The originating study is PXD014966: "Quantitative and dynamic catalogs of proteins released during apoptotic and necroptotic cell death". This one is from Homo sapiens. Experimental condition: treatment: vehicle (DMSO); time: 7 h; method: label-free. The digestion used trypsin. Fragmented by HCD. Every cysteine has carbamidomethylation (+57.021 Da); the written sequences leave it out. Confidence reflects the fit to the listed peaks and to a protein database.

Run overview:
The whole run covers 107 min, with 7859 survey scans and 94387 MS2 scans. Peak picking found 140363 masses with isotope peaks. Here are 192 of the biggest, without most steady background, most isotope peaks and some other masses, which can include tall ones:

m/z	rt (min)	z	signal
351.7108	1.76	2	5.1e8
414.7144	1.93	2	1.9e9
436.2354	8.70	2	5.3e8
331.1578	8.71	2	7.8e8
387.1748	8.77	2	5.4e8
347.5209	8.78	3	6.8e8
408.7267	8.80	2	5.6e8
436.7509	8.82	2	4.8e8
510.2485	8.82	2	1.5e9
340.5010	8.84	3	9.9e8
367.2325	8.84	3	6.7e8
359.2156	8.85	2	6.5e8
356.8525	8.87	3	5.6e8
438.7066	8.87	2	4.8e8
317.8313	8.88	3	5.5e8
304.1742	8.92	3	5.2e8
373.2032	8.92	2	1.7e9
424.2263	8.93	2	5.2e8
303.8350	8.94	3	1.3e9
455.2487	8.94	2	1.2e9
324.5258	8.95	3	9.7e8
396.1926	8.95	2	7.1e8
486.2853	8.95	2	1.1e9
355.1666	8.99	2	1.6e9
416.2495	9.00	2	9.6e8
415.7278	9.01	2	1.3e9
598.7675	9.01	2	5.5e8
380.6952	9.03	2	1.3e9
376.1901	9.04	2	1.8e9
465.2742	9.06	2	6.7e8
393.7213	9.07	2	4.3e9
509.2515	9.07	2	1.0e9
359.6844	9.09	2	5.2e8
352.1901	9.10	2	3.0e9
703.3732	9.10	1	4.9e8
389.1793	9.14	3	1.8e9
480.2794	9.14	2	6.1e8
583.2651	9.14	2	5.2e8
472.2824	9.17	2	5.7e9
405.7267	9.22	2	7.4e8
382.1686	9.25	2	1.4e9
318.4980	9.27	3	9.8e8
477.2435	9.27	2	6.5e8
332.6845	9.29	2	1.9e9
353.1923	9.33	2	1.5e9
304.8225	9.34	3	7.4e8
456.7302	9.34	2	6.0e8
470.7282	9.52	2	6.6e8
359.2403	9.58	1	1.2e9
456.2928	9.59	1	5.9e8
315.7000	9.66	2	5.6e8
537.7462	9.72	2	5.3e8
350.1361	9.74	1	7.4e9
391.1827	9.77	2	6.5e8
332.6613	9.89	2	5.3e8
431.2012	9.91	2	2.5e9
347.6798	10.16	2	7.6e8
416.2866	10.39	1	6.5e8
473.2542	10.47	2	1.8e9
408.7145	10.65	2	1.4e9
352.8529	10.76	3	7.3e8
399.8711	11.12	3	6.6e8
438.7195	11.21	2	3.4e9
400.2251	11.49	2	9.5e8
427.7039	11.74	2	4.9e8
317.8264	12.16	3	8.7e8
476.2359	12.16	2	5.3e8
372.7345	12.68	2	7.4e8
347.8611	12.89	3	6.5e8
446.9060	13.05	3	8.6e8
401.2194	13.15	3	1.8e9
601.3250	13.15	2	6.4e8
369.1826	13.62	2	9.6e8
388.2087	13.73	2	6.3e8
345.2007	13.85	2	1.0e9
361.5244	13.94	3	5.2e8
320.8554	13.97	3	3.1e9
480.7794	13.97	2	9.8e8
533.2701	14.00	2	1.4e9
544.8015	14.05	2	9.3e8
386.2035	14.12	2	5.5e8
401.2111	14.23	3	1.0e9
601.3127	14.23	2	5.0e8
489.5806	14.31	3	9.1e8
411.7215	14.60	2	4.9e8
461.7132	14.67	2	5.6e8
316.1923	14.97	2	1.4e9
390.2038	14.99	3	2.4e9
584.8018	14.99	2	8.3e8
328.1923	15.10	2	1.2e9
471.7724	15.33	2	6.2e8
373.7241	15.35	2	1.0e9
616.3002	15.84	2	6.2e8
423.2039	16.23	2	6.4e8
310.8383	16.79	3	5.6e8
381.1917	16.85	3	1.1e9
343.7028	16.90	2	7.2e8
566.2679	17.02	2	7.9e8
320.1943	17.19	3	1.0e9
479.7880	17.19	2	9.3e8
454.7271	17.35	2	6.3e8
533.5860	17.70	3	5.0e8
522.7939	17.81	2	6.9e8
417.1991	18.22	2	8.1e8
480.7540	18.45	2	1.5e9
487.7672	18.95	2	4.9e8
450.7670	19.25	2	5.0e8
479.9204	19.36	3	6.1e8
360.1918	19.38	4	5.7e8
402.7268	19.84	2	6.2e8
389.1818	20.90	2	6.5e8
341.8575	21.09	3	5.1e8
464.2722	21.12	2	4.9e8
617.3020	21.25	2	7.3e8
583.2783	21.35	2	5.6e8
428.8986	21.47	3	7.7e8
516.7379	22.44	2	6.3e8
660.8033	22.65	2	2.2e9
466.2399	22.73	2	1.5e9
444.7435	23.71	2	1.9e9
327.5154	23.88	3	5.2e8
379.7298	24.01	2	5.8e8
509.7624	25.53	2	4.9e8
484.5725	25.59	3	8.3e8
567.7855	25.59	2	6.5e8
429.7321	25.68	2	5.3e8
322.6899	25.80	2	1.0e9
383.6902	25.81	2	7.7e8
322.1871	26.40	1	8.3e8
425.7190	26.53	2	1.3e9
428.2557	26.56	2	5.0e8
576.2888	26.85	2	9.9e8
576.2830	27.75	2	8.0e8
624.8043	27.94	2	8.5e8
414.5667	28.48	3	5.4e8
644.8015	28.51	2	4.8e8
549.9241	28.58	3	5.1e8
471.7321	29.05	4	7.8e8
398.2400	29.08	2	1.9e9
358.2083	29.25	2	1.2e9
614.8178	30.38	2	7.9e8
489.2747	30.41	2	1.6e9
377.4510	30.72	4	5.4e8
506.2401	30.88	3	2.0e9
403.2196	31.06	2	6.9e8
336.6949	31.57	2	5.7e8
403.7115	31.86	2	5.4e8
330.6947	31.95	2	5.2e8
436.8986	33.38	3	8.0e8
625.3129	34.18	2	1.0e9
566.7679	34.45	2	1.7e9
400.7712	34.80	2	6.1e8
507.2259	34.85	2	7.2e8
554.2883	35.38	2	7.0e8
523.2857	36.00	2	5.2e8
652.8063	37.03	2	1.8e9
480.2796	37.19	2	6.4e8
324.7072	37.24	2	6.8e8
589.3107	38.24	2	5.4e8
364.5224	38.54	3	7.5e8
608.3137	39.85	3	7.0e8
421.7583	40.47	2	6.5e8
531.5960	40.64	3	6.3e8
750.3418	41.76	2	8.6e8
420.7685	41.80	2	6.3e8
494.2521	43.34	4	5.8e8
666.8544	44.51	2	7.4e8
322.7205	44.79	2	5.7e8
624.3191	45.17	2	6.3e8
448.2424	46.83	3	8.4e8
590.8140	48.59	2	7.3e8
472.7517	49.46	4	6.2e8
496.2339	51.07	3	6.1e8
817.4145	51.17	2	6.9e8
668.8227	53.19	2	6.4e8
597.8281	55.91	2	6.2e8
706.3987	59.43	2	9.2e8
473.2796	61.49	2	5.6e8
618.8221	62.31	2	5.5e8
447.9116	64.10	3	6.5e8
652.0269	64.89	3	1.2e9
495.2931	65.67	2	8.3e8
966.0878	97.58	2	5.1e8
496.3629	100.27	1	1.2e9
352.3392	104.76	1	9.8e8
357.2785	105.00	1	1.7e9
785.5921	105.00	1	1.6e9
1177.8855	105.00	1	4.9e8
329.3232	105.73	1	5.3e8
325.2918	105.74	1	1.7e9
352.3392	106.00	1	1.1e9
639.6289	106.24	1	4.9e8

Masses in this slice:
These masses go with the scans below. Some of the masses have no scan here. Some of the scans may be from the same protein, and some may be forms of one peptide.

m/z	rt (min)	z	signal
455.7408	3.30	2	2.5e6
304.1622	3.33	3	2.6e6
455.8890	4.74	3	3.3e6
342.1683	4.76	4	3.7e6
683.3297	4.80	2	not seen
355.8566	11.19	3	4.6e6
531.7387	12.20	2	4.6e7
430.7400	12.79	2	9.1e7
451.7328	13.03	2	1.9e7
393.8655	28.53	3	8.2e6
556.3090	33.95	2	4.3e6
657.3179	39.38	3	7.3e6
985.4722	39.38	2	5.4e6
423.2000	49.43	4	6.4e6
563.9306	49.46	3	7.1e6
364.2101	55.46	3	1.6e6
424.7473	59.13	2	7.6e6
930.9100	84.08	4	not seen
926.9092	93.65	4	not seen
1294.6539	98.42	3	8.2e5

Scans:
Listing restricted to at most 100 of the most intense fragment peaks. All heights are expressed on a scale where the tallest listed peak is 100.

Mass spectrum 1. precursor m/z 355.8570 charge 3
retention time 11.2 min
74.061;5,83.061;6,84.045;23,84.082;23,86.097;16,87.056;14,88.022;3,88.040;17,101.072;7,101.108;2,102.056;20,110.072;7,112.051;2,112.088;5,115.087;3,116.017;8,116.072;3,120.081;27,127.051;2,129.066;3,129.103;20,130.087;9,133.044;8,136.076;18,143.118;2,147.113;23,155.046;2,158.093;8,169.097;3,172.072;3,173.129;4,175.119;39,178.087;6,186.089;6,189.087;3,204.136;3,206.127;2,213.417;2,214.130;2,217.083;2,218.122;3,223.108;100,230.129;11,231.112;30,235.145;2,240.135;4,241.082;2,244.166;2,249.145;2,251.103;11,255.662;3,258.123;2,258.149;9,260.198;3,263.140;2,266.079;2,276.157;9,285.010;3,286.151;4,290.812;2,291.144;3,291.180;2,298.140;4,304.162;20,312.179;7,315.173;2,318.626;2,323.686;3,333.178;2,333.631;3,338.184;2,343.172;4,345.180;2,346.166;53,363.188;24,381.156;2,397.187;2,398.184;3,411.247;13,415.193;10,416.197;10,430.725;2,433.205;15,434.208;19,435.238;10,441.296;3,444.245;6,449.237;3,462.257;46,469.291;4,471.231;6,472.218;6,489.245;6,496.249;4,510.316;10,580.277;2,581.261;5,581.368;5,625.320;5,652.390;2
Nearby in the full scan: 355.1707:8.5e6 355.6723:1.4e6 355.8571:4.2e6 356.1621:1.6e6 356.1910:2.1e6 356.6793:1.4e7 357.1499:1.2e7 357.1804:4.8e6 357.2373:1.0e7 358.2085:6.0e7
Peaks accounted for: immonium Q-17 = 84.045 | a1 = 87.056 | immonium Q = 101.072 | immonium H = 110.072 | immonium R-17 = 112.088 | b2-17 = 155.046 | y1-17 = 158.093 | b2 = 172.072 | y1 = 175.119 | y3(2+) = 206.127 | y4(2+) = 255.662 | y5(2+) = 291.180 | y2 = 312.179 | y3 = 411.247 | y4 = 510.316 | y6 = 652.390
ID: NGQNAAVVHR
Estimated probability: 0.90
From: Torsin-1A-interacting protein 1 (TOR1AIP1, Q5JTV8)

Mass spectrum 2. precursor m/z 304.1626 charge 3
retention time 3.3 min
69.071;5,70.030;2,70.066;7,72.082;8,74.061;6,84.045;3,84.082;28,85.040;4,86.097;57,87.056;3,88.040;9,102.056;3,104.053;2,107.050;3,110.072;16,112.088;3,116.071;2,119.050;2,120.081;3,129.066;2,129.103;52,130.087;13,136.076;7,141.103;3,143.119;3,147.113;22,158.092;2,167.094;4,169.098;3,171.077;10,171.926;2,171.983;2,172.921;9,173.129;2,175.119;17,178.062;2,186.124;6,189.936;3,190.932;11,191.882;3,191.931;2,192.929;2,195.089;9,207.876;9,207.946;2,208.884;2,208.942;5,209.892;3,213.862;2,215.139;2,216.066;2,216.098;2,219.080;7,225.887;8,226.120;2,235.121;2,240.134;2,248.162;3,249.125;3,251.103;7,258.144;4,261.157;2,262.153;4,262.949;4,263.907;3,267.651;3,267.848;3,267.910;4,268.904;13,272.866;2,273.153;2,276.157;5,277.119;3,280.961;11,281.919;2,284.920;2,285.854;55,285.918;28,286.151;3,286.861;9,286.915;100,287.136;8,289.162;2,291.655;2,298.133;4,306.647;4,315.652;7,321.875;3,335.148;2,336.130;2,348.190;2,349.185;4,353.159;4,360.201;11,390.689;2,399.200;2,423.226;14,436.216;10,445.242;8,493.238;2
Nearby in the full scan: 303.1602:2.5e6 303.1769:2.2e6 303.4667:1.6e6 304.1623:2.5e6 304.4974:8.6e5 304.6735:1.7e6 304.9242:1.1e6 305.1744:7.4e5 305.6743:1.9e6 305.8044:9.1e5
Peaks accounted for: immonium P = 70.066 | y1(2+) = 74.061 | immonium K-17 = 84.082 | immonium L/I = 86.097 | immonium N = 87.056 | immonium H = 110.072 | y1-18 = 129.103 | y1-17 = 130.087 | y1 = 147.113 | b2 = 215.139 | y2 = 261.157 | y5(2+) = 291.655 | y3 = 348.190 | y7-17(2+) = 390.689 | y7(2+) = 399.200 | y4 = 445.242
ID: ITNHPSNK
Estimated probability: 0.99
From: Methyl-CpG-binding domain protein 3 (MBD3, O95983)

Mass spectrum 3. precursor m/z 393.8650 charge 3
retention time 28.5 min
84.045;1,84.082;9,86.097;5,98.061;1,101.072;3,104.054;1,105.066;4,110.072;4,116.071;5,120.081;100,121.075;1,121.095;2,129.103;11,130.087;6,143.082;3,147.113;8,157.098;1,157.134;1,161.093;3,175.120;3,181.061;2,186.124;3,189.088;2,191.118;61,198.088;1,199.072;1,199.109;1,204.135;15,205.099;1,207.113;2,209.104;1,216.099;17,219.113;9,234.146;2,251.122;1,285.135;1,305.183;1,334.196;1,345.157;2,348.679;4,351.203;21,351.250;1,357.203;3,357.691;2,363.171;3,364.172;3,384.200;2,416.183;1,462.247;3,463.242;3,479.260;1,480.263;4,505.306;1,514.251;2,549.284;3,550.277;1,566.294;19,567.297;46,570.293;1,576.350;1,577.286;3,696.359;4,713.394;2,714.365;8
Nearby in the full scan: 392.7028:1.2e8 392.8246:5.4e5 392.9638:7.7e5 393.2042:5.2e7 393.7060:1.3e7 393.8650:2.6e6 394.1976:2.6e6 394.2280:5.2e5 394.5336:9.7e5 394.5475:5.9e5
Peaks accounted for: immonium K-17 = 84.082 | immonium M = 104.054 | immonium H = 110.072 | immonium F = 120.081 | y1-18 = 129.103 | y1-17 = 130.087 | y1 = 147.113 | a2 = 161.093 | b2 = 189.088 | y2 = 234.146 | y3 = 305.183 | y7(2+) = 357.203 | y7 = 713.394
ID: STMFHATVASK
Estimated probability: 0.99
From: Myeloid cell nuclear differentiation antigen (MNDA, P41218)

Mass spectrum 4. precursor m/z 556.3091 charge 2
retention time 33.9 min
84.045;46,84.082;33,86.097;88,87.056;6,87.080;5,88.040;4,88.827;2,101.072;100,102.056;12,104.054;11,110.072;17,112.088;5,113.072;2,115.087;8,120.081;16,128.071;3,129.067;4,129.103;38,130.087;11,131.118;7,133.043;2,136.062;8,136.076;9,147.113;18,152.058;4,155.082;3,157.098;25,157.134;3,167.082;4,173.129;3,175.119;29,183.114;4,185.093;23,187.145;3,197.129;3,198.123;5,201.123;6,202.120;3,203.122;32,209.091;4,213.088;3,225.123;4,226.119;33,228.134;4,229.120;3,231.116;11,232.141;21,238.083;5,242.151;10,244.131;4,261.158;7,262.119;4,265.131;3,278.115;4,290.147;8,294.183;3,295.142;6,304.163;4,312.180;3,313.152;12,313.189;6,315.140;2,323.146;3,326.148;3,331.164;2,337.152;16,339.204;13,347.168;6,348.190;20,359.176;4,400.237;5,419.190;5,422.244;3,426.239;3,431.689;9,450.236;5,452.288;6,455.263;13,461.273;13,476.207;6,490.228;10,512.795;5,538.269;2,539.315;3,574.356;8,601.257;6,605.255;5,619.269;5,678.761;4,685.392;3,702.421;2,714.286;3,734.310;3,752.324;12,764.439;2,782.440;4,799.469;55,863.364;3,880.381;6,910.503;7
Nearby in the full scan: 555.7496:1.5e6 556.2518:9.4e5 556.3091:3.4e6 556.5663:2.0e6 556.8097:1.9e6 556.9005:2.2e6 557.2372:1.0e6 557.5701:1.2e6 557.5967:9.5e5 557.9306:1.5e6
Peaks accounted for: immonium Q-17 = 84.045 | immonium K-17 = 84.082 | immonium L/I = 86.097 | immonium N = 87.056 | immonium Q = 101.072 | y1-18 = 129.103 | y1-17 = 130.087 | y1 = 147.113 | a2 = 157.098 | b2-18 = 167.082 | b2 = 185.093 | y2-17 = 244.131 | y2 = 261.158 | b3-18 = 295.142 | b3 = 313.152 | y3-17 = 331.164 | int(PQL) = 339.204 | y3 = 348.190 | y7(2+) = 400.237 | int(PQLL) = 452.288 | y8-18(2+) = 455.263 | y4 = 461.273 | y9(2+) = 512.795 | b5 = 538.269 | y5 = 574.356 | y6-17 = 685.392 | y6 = 702.421 | b7 = 764.439 | y7-17 = 782.440 | y7 = 799.469 | y8-17 = 910.503
ID: SPQPQLLSNK
Estimated probability: 0.99
From: Leucine--tRNA ligase, mitochondrial (LARS2, Q15031)

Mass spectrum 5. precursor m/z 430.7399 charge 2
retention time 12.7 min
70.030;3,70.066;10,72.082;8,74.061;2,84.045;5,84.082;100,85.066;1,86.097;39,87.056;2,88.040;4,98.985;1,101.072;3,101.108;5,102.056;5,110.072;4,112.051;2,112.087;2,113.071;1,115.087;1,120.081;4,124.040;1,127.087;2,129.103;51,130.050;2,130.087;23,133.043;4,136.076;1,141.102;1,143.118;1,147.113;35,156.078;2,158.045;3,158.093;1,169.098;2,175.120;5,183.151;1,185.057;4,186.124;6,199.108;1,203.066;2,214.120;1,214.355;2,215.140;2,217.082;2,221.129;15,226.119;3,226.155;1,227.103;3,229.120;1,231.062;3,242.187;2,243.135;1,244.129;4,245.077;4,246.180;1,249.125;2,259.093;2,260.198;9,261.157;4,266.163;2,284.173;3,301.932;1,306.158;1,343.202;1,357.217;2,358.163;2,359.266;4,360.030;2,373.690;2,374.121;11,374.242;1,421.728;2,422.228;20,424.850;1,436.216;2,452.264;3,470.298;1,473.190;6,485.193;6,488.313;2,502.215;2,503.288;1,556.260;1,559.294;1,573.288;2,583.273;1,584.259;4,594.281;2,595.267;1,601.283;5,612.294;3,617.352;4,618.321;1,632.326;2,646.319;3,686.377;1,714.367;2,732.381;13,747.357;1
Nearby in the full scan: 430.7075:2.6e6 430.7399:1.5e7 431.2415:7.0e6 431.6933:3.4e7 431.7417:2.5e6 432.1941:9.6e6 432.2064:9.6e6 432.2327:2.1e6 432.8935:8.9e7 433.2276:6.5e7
Peaks accounted for: immonium V = 72.082 | immonium E-18 = 84.045 | immonium K-17 = 84.082 | immonium L/I = 86.097 | immonium D = 88.040 | a1 = 101.108 | immonium E = 102.056 | y1-18 = 129.103 | y1-17 = 130.087 | y1 = 147.113 | b2-18 = 226.119 | b2-17 = 227.103 | y2-18 = 242.187 | b2 = 244.129 | y2 = 260.198 | int(EEV) = 358.163 | y3 = 359.266 | int(DEE) = 374.121 | precursor-17(2+) = 422.228 | y4-18 = 470.298 | int(DEEV) = 473.190 | b4-17 = 485.193 | y4 = 488.313 | b4 = 502.215 | a5 = 573.288 | b5-18 = 583.273 | b5-17 = 584.259 | b5 = 601.283 | y5 = 617.352 | a6 = 686.377 | b6 = 714.367 | y6 = 732.381
ID: KDEEVLK
Estimated probability: 0.99
From: Spliceosome RNA helicase DDX39B (DDX39B, Q13838) (or a close relative)

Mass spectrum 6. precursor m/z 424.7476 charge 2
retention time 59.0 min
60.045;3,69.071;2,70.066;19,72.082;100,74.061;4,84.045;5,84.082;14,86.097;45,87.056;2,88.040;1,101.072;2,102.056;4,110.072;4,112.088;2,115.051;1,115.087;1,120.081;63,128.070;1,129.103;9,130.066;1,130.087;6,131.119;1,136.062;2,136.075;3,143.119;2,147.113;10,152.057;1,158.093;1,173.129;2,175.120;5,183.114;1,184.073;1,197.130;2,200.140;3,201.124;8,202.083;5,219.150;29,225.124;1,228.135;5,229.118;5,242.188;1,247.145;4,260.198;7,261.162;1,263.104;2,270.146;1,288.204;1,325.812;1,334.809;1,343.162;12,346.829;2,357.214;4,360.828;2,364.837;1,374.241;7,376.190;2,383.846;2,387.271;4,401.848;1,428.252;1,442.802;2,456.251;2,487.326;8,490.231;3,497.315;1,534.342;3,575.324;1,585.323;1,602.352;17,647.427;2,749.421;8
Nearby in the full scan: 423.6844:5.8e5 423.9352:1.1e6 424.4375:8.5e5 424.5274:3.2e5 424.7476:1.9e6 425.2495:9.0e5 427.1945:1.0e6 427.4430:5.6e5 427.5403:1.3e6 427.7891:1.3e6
Peaks accounted for: immonium V = 72.082 | immonium K-17 = 84.082 | immonium L/I = 86.097 | immonium N = 87.056 | immonium D = 88.040 | immonium F = 120.081 | y1-18 = 129.103 | y1-17 = 130.087 | y1 = 147.113 | int(IN-28) = 200.140 | int(DI-28) = 201.124 | a2 = 219.150 | int(IN) = 228.135 | int(DI) = 229.118 | y2-18 = 242.188 | b2 = 247.145 | y2 = 260.198 | int(FD) = 263.104 | int(DIN) = 343.162 | y3-17 = 357.214 | y3 = 374.241 | int(FDI) = 376.190 | y4 = 487.326 | int(FDIN) = 490.231 | y5-17 = 585.323 | y5 = 602.352 | y6 = 749.421
ID: VFDINLK
Estimated probability: 0.99
From: Myeloid cell nuclear differentiation antigen (MNDA, P41218)

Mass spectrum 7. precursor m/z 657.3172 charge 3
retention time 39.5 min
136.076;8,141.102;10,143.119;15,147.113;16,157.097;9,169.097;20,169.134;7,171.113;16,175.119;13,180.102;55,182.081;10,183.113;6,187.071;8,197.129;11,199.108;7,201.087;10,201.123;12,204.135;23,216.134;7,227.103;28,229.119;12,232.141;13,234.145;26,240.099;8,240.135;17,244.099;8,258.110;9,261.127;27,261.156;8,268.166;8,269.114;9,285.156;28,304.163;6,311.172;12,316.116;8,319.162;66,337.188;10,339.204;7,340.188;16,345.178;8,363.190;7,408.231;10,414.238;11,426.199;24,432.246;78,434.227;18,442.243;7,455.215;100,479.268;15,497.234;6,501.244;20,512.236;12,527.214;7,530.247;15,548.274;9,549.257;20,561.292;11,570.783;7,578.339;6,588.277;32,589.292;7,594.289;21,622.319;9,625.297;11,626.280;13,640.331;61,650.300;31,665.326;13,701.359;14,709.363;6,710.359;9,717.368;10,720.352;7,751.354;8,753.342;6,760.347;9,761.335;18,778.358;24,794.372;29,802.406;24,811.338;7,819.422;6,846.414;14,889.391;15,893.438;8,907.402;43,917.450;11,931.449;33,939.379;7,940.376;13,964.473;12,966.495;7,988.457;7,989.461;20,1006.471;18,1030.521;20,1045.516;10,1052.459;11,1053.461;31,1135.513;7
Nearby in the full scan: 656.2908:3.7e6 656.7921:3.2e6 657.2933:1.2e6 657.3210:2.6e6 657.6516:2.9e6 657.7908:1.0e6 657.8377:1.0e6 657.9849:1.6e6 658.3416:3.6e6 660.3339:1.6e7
Peaks accounted for: a2 = 143.119 | y1 = 147.113 | b2 = 171.113 | y2-18 = 216.134 | y2 = 234.145 | int(APA) = 240.135 | int(AAD) = 258.110 | b3 = 268.166 | int(APAA) = 311.172 | int(DAE) = 316.116 | int(APAP) = 337.188 | b4 = 339.204 | y3-18 = 345.178 | y3 = 363.190 | int(PAAAD) = 426.199 | y4 = 434.227 | int(PAAADA) = 497.234 | y5 = 549.257 | y6 = 650.300 | y7-18 = 760.347 | y7-17 = 761.335 | y7 = 778.358 | y8-18 = 889.391 | y8 = 907.402 | b11 = 964.473 | y9-18 = 988.457 | y9 = 1006.471 | y10 = 1135.513
ID: VAPAPAAADAEVEQTDAESK
Estimated probability: 0.99
From: A-kinase anchor protein 8 (AKAP8, O43823)
Probably co-isolated: GVQVETISPGDGR/2 at m/z 657.84, with b2 = 157.097 | y1 = 175.119 | y2 = 232.141 | b3 = 285.156 | y5 = 501.244 | y6 = 588.277 | y7 = 701.359 | y8 = 802.406 | y9 = 931.449 | y10 = 1030.521

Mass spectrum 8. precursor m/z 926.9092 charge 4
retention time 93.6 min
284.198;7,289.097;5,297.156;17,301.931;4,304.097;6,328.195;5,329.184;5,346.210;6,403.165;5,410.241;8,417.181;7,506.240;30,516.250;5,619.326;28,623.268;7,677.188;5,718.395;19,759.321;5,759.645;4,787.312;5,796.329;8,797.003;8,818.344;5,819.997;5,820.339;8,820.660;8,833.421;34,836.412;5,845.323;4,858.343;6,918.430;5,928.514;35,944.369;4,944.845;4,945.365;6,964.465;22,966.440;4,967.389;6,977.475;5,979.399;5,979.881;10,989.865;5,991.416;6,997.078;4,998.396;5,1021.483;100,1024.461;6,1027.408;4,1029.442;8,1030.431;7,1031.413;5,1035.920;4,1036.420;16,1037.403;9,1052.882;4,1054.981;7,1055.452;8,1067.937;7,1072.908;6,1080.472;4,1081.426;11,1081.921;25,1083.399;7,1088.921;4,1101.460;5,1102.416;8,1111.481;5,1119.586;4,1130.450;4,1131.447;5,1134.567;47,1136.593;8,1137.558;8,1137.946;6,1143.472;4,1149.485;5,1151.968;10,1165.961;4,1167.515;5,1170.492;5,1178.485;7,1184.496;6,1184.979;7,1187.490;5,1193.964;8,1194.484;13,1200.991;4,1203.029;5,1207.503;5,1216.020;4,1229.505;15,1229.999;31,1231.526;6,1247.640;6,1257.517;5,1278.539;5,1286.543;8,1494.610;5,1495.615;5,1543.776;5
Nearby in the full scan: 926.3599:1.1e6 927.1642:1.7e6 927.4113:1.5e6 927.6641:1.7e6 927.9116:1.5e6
Peaks accounted for: b3 = 284.198 | int(CQ) = 289.097 | int(PQA) = 297.156 | int(GMD) = 304.097 | y3-17 = 329.184 | y3 = 346.210 | int(ECI) = 403.165 | int(IPQA) = 410.241 | int(LGMD) = 417.181 | y4 = 506.240 | y5 = 619.326 | y6 = 718.395 | b20(3+) = 796.329 | b21(3+) = 819.997 | y7 = 833.421 | b16(2+) = 944.845 | y8 = 964.465 | y9 = 1021.483 | b9 = 1029.442 | b18-17(2+) = 1072.908 | b18(2+) = 1081.426 | b18(2+)+i = 1081.921 | y10 = 1134.567 | b20-18(2+) = 1184.979 | b20(2+) = 1193.964 | b21(2+) = 1229.505 | b21(2+)+i = 1229.999 | y11 = 1247.640 | y14 = 1543.776
ID: AIVDCGFEHPSEVQHECIPQAILGMDVLCQAK and an iron(III) ion in place of three protons (+52.911 Da), position not fixed by the fragments
Estimated probability: 0.40
From: Spliceosome RNA helicase DDX39B (DDX39B, Q13838) (or a close relative), if the peptide is right

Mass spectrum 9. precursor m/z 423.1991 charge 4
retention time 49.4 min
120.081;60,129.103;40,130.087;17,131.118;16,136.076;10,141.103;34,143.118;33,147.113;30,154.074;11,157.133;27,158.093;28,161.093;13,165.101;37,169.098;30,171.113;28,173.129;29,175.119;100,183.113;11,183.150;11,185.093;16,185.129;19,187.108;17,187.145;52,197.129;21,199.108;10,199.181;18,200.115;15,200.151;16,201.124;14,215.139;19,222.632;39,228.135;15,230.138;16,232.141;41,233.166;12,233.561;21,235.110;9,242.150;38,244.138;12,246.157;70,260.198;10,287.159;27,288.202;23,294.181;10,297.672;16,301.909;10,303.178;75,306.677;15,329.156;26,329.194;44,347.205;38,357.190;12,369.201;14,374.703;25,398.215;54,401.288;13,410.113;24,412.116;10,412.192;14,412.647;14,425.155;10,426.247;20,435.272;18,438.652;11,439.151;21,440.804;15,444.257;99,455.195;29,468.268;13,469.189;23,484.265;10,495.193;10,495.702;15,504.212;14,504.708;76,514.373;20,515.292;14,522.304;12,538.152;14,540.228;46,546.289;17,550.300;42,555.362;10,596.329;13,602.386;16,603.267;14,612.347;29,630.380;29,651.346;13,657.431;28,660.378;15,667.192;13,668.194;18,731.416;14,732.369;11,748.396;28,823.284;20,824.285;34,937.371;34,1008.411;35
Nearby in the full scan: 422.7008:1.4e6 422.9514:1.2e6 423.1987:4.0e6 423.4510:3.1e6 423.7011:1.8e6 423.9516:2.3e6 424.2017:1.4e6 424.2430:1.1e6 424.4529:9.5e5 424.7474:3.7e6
Peaks accounted for: y1-17 = 158.093 | y3-18(2+) = 165.101 | y1 = 175.119 | y4(2+) = 222.632 | b2 = 228.135 | int(GLA) = 242.150 | y2 = 246.157 | y6-18(2+) = 297.672 | y6(2+) = 306.677 | y3-18 = 329.194 | y3 = 347.205 | y8-17(2+) = 369.201 | y4-18 = 426.247 | y4 = 444.257 | y5 = 515.292 | y6 = 612.347 | b5 = 667.192 | b7 = 823.284
ID: INQEEVGLAAPAPTAR and an iron(III) ion in place of three protons (+52.911 Da), position not fixed by the fragments
Estimated probability: 0.90
From: Myeloid cell nuclear differentiation antigen (MNDA, P41218)

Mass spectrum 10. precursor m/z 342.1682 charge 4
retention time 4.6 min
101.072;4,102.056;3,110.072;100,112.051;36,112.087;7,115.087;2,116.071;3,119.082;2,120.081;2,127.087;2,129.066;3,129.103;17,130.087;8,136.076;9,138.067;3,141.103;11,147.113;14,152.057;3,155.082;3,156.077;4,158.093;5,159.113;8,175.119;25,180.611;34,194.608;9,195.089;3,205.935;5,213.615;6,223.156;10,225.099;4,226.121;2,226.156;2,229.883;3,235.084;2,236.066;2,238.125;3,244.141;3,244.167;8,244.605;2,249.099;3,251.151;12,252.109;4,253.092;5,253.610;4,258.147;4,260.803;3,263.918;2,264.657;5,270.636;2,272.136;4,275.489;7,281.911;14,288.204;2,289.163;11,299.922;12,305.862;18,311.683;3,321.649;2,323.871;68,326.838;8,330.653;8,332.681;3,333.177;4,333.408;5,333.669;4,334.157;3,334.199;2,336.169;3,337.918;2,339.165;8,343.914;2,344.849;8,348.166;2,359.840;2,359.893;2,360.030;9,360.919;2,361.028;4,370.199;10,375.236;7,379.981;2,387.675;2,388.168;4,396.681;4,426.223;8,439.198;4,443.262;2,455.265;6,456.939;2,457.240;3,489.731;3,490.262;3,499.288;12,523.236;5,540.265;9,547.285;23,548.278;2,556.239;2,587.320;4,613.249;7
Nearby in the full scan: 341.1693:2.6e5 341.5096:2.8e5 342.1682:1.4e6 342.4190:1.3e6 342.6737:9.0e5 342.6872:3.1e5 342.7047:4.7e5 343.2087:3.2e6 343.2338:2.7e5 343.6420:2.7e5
Peaks accounted for: immonium H = 110.072 | immonium R-17 = 112.087 | y1-17 = 158.093 | y1 = 175.119 | b3(2+) = 194.608 | y3(2+) = 213.615 | a2 = 223.156 | b4(2+) = 238.125 | b2 = 251.151 | y4(2+) = 270.636 | y2-17 = 272.136 | y2 = 289.163 | y5-17(2+) = 330.653 | b6-18(2+) = 336.169 | y5(2+) = 339.165 | b9(3+) = 359.840 | b3-18 = 370.199 | y6-18(2+) = 387.675 | y6-17(2+) = 388.168 | y6(2+) = 396.681 | y3 = 426.223 | int(HSVD) = 439.198 | y8(2+) = 489.731 | y4-17 = 523.236 | y4 = 540.265
ID: HLHSVDHNHNR
Estimated probability: 0.99
From: A-kinase anchor protein 8 (AKAP8, O43823)

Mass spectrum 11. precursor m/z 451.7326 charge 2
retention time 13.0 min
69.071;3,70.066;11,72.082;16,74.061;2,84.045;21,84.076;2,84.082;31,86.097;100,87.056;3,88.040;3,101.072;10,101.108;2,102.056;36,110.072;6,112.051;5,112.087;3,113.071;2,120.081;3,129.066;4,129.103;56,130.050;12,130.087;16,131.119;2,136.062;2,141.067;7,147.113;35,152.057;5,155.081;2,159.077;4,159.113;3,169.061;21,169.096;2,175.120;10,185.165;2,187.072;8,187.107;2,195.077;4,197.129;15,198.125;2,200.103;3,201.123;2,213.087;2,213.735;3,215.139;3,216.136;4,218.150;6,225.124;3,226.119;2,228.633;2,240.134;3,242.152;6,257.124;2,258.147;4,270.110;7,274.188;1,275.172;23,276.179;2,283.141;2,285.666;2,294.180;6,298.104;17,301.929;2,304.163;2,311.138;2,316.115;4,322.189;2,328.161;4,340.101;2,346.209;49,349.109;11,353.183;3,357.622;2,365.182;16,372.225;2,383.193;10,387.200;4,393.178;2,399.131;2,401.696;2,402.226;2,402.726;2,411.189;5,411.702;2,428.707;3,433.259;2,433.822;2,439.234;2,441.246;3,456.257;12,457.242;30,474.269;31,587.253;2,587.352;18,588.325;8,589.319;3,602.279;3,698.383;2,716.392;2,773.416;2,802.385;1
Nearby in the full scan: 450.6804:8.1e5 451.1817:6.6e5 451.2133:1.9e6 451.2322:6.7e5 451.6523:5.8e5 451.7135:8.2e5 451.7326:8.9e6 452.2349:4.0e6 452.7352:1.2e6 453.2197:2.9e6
Peaks accounted for: immonium E-18 = 84.045 | immonium K-17 = 84.082 | immonium L/I = 86.097 | immonium Q = 101.072 | immonium K = 101.108 | a1 = 102.056 | int(AG) = 129.066 | y1-18 = 129.103 | y1-17 = 130.087 | y1 = 147.113 | a2 = 159.077 | b2-18 = 169.061 | b2 = 187.072 | int(QA) = 200.103 | y2-17 = 201.123 | y2 = 218.150 | int(IQ) = 242.152 | int(QAG) = 257.124 | y3-17 = 258.147 | y3 = 275.172 | y6-17(2+) = 285.666 | y6(2+) = 294.180 | b3-18 = 298.104 | b3 = 316.115 | int(QAGA) = 328.161 | y4 = 346.209 | b4-18 = 411.189 | y5-17 = 457.242 | y5 = 474.269 | y6 = 587.352 | y7-18 = 698.383 | y7 = 716.392 | y8 = 773.416
ID: EGEIQAGAK
Estimated probability: 0.99
From: Cytoplasmic dynein 1 intermediate chain 2 (DYNC1I2, Q13409)

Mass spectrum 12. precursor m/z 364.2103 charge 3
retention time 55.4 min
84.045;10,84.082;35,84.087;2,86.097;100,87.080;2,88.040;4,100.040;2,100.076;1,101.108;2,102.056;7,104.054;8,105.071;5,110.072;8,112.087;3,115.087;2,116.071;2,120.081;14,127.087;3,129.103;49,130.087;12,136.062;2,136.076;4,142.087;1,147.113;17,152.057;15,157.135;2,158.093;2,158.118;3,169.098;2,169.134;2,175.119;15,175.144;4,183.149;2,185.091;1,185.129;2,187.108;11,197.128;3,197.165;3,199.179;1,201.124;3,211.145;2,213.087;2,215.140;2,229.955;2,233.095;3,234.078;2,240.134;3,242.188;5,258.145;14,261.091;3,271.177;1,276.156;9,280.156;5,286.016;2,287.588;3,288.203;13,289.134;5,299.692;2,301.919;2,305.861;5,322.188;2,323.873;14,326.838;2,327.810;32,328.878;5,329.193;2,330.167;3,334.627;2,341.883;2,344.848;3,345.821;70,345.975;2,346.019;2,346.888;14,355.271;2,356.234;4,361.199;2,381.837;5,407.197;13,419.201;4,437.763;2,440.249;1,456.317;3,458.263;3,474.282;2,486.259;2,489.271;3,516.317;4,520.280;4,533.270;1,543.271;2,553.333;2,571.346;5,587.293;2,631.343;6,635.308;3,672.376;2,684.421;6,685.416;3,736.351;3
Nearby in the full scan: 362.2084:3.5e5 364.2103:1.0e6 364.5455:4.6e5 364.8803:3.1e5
Peaks accounted for: immonium E-18 = 84.045 | immonium K-17 = 84.082 | immonium L/I = 86.097 | immonium D = 88.040 | immonium K = 101.108 | immonium E = 102.056 | immonium M = 104.054 | y1-18 = 129.103 | y1-17 = 130.087 | y1 = 147.113 | b3-18(2+) = 169.134 | b2 = 242.188 | y2-18 = 258.145 | y2 = 276.156 | int(ITD) = 330.167 | b3 = 355.271 | y3 = 407.197 | b4 = 456.317 | int(KITD) = 458.263 | y8(2+) = 489.271 | y4 = 520.280 | b5-18 = 553.333 | b5 = 571.346 | y5 = 635.308 | y6 = 736.351
ID: IKITDLMEK
Estimated probability: 0.99
From: Myeloid cell nuclear differentiation antigen (MNDA, P41218)

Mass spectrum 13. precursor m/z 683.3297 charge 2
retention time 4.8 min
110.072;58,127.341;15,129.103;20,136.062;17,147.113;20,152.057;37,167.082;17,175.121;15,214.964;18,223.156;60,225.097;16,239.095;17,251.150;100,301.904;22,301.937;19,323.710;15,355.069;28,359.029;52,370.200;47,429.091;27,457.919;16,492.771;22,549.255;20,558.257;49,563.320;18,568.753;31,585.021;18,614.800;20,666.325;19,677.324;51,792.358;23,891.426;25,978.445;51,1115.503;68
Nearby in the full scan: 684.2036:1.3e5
Peaks accounted for: immonium H = 110.072 | y1 = 175.121 | a2 = 223.156 | int(HS) = 225.097 | b2 = 251.150 | b3-18 = 370.200 | y9-18(2+) = 549.255 | y9(2+) = 558.257 | y10(2+) = 614.800 | y5 = 677.324 | y6 = 792.358 | y7 = 891.426 | y8 = 978.445 | y9 = 1115.503
ID: HLHSVDHNHNR
Estimated probability: 0.99
From: A-kinase anchor protein 8 (AKAP8, O43823)

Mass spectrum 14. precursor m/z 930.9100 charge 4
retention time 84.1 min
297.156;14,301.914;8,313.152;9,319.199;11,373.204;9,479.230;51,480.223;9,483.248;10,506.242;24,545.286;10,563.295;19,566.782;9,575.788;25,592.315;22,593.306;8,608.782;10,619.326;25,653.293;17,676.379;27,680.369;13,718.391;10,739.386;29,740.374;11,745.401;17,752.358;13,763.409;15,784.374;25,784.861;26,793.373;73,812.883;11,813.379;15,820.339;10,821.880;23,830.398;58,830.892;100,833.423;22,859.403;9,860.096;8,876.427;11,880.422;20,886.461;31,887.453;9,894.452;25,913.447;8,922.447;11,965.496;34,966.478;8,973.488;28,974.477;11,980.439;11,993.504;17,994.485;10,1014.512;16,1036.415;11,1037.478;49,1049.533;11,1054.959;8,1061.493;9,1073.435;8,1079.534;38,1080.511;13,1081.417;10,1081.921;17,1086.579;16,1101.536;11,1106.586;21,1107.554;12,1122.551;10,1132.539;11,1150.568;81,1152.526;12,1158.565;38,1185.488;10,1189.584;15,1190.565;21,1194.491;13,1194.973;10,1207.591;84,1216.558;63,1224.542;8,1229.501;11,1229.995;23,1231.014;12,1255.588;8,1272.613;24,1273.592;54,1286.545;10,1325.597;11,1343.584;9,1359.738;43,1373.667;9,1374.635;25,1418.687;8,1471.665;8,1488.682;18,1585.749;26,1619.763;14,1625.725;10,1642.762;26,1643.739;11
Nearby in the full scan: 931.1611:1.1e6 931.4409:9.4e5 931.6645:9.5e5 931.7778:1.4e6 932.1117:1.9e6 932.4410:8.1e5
Peaks accounted for: y4 = 506.242 | y10-18(2+) = 566.782 | y10(2+) = 575.788 | y5 = 619.326 | y6 = 718.391 | y7 = 833.423 | y9-64 = 973.488 | y9 = 1037.478 | b18(2+) = 1081.417 | b18(2+)+i = 1081.921 | y10-18 = 1132.539 | y10 = 1150.568 | b21(2+) = 1229.501 | b21(2+)+i = 1229.995
ID: AIVDCGFEHPSEVQHECIPQAILGM(ox)DVLCQAK plus an iron(III) ion in place of three protons (+52.911 Da), site not determined
Estimated probability: 0.40
From: Spliceosome RNA helicase DDX39B (DDX39B, Q13838) (or a close relative), if the peptide is right

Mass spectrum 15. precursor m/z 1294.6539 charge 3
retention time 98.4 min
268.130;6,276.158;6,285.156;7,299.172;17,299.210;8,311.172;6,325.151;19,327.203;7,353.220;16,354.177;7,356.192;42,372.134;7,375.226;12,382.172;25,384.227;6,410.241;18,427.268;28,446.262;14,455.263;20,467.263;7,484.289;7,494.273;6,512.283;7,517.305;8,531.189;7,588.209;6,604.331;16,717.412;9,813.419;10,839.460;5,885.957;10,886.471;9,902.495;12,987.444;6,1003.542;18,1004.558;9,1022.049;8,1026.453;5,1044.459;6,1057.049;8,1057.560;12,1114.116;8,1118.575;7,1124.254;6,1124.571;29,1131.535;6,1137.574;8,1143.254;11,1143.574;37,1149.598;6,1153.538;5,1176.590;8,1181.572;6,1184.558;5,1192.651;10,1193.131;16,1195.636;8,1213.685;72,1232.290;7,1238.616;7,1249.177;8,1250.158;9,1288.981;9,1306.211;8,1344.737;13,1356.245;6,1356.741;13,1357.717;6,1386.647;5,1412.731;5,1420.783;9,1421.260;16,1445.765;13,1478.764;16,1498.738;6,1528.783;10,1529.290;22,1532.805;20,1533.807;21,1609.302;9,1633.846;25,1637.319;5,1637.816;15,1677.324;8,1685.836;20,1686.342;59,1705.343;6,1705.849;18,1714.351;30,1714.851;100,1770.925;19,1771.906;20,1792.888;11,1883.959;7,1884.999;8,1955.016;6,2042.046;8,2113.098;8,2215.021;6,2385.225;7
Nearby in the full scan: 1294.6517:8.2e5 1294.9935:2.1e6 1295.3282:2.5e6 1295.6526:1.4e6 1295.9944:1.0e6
Peaks accounted for: y2 = 276.158 | int(QGV) = 285.156 | b3 = 299.172 | int(GVGP) = 311.172 | b4 = 356.192 | int(GPGC) = 372.134 | y3 = 375.226 | a5 = 427.268 | y4 = 446.262 | b5 = 455.263 | a6 = 484.289 | b6-18 = 494.273 | b6 = 512.283 | y5 = 517.305 | int(PGCTD) = 531.189 | y6 = 604.331 | y7 = 717.412 | y17(2+) = 885.957 | y9 = 902.495 | y10 = 1003.542 | y21(2+) = 1057.049 | y21(2+)+i = 1057.560 | y24(2+) = 1192.651 | y12 = 1213.685 | y25(2+) = 1249.177 | precursor-17(3+) = 1288.981 | y13 = 1344.737 | y27(2+) = 1356.245 | y27(2+)+i = 1356.741 | y28(2+) = 1420.783 | y14 = 1445.765 | b15 = 1498.738 | y30(2+) = 1528.783 | y30(2+)+i = 1529.290 | y15 = 1532.805 | y15+i = 1533.807 | y16 = 1633.846 | y32(2+) = 1637.319 | y32(2+)+i = 1637.816 | y33-17(2+) = 1677.324 | y33(2+) = 1685.836 | y33(2+)+i = 1686.342 | y34-18(2+) = 1705.343 | y34-17(2+) = 1705.849 | y34(2+) = 1714.351 | y34(2+)+i = 1714.851 | y17 = 1770.925 | y18 = 1883.959 | y19 = 1955.016 | y20 = 2042.046 | y21 = 2113.098
ID: GLQGVGPGCTDETLLSAIASALHTSTMPITGQLSAAVEK
Estimated probability: 0.99
From: Methyl-CpG-binding domain protein 3 (MBD3, O95983)

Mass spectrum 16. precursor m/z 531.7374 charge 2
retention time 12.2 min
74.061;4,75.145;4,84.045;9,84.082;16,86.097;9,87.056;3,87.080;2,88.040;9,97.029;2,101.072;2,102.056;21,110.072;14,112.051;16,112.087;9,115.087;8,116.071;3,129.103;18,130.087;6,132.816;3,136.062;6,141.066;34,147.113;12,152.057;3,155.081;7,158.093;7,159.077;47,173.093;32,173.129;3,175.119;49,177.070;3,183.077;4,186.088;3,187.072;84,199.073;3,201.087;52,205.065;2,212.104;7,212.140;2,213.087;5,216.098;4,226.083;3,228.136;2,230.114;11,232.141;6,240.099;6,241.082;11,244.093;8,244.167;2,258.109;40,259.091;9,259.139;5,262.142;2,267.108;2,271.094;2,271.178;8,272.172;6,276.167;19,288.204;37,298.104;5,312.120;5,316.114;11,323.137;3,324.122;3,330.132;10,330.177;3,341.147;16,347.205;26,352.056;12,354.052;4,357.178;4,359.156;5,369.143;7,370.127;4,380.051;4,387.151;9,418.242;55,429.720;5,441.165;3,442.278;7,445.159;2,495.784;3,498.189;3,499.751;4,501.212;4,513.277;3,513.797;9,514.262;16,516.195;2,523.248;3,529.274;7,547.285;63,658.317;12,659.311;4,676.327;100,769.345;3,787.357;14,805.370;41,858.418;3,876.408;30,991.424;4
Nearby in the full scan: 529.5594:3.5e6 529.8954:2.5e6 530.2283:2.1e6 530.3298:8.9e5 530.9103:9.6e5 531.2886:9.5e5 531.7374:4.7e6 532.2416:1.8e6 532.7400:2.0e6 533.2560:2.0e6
Peaks accounted for: immonium T = 74.061 | immonium E-18 = 84.045 | immonium D = 88.040 | immonium E = 102.056 | immonium R-17 = 112.087 | int(AT-18) = 155.081 | y1-17 = 158.093 | a2 = 159.077 | int(AT) = 173.093 | y1 = 175.119 | int(AE-18) = 183.077 | b2 = 187.072 | int(AE) = 201.087 | a3 = 230.114 | b3-18 = 240.099 | int(EE-18) = 241.082 | b3 = 258.109 | int(EE) = 259.091 | y2-17 = 259.139 | y2 = 276.167 | int(DAE-18) = 298.104 | int(AEE-18) = 312.120 | int(DAE) = 316.114 | int(AEE) = 330.132 | y3-17 = 330.177 | y3 = 347.205 | a4 = 359.156 | b4-18 = 369.143 | b4 = 387.151 | y4 = 418.242 | int(DAEE) = 445.159 | b5-18 = 498.189 | b5 = 516.195 | y5-18 = 529.274 | y5 = 547.285 | y6-18 = 658.317 | y6 = 676.327 | y7-18 = 787.357 | y7 = 805.370 | y8 = 876.408
ID: ADAEEEAATR
Estimated probability: 0.99
From: Cytoplasmic dynein 1 intermediate chain 2 (DYNC1I2, Q13409)

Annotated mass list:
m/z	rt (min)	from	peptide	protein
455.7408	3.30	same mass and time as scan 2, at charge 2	ITNHPSNK	MBD3
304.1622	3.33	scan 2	ITNHPSNK	MBD3
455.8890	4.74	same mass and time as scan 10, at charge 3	HLHSVDHNHNR	AKAP8
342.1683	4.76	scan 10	HLHSVDHNHNR	AKAP8
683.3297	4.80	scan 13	HLHSVDHNHNR	AKAP8
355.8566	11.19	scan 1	NGQNAAVVHR	TOR1AIP1
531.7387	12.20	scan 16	ADAEEEAATR	DYNC1I2
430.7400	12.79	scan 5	KDEEVLK	DDX39B (or a close relative)
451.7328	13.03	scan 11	EGEIQAGAK	DYNC1I2
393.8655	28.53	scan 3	STMFHATVASK	MNDA
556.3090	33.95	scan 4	SPQPQLLSNK	LARS2
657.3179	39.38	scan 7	VAPAPAAADAEVEQTDAESK	AKAP8
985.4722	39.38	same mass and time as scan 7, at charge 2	VAPAPAAADAEVEQTDAESK	AKAP8
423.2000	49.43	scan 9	INQEEVGLAAPAPTAR and an iron(III) ion in place of three protons (+52.911 Da), position not fixed by the fragments	MNDA
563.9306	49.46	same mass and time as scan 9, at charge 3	INQEEVGLAAPAPTAR plus an iron(III) ion in place of three protons (+52.911 Da), site not determined	MNDA
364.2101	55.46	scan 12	IKITDLMEK	MNDA
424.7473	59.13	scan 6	VFDINLK	MNDA
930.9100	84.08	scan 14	AIVDCGFEHPSEVQHECIPQAILGM(ox)DVLCQAK with an iron(III) ion in place of three protons (+52.911 Da); the site is not settled (only a guess)	DDX39B (or a close relative), if the peptide is right
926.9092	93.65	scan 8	AIVDCGFEHPSEVQHECIPQAILGMDVLCQAK, carrying an iron(III) ion in place of three protons (+52.911 Da) at an undetermined site (only a guess)	DDX39B (or a close relative), if the peptide is right
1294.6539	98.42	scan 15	GLQGVGPGCTDETLLSAIASALHTSTMPITGQLSAAVEK	MBD3

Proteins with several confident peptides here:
- Scans 2 and 15: 2 peptides of Methyl-CpG-binding domain protein 3 (MBD3, O95983). These scans cover residues 115-122 and 164-202 of its 291 residues.
- Scans 3, 6, 9 and 12: 4 peptides of Myeloid cell nuclear differentiation antigen (MNDA, P41218). These scans cover residues 46-54, 104-119, 233-243 and 251-257 of its 407 residues.
- Scans 7, 10 and 13: 2 peptides of A-kinase anchor protein 8 (AKAP8, O43823). These scans cover residues 498-508 and 667-686 of its 692 residues.
- Scans 11 and 16: 2 peptides of Cytoplasmic dynein 1 intermediate chain 2 (DYNC1I2, Q13409). These scans cover residues 256-264 and 626-635 of its 638 residues.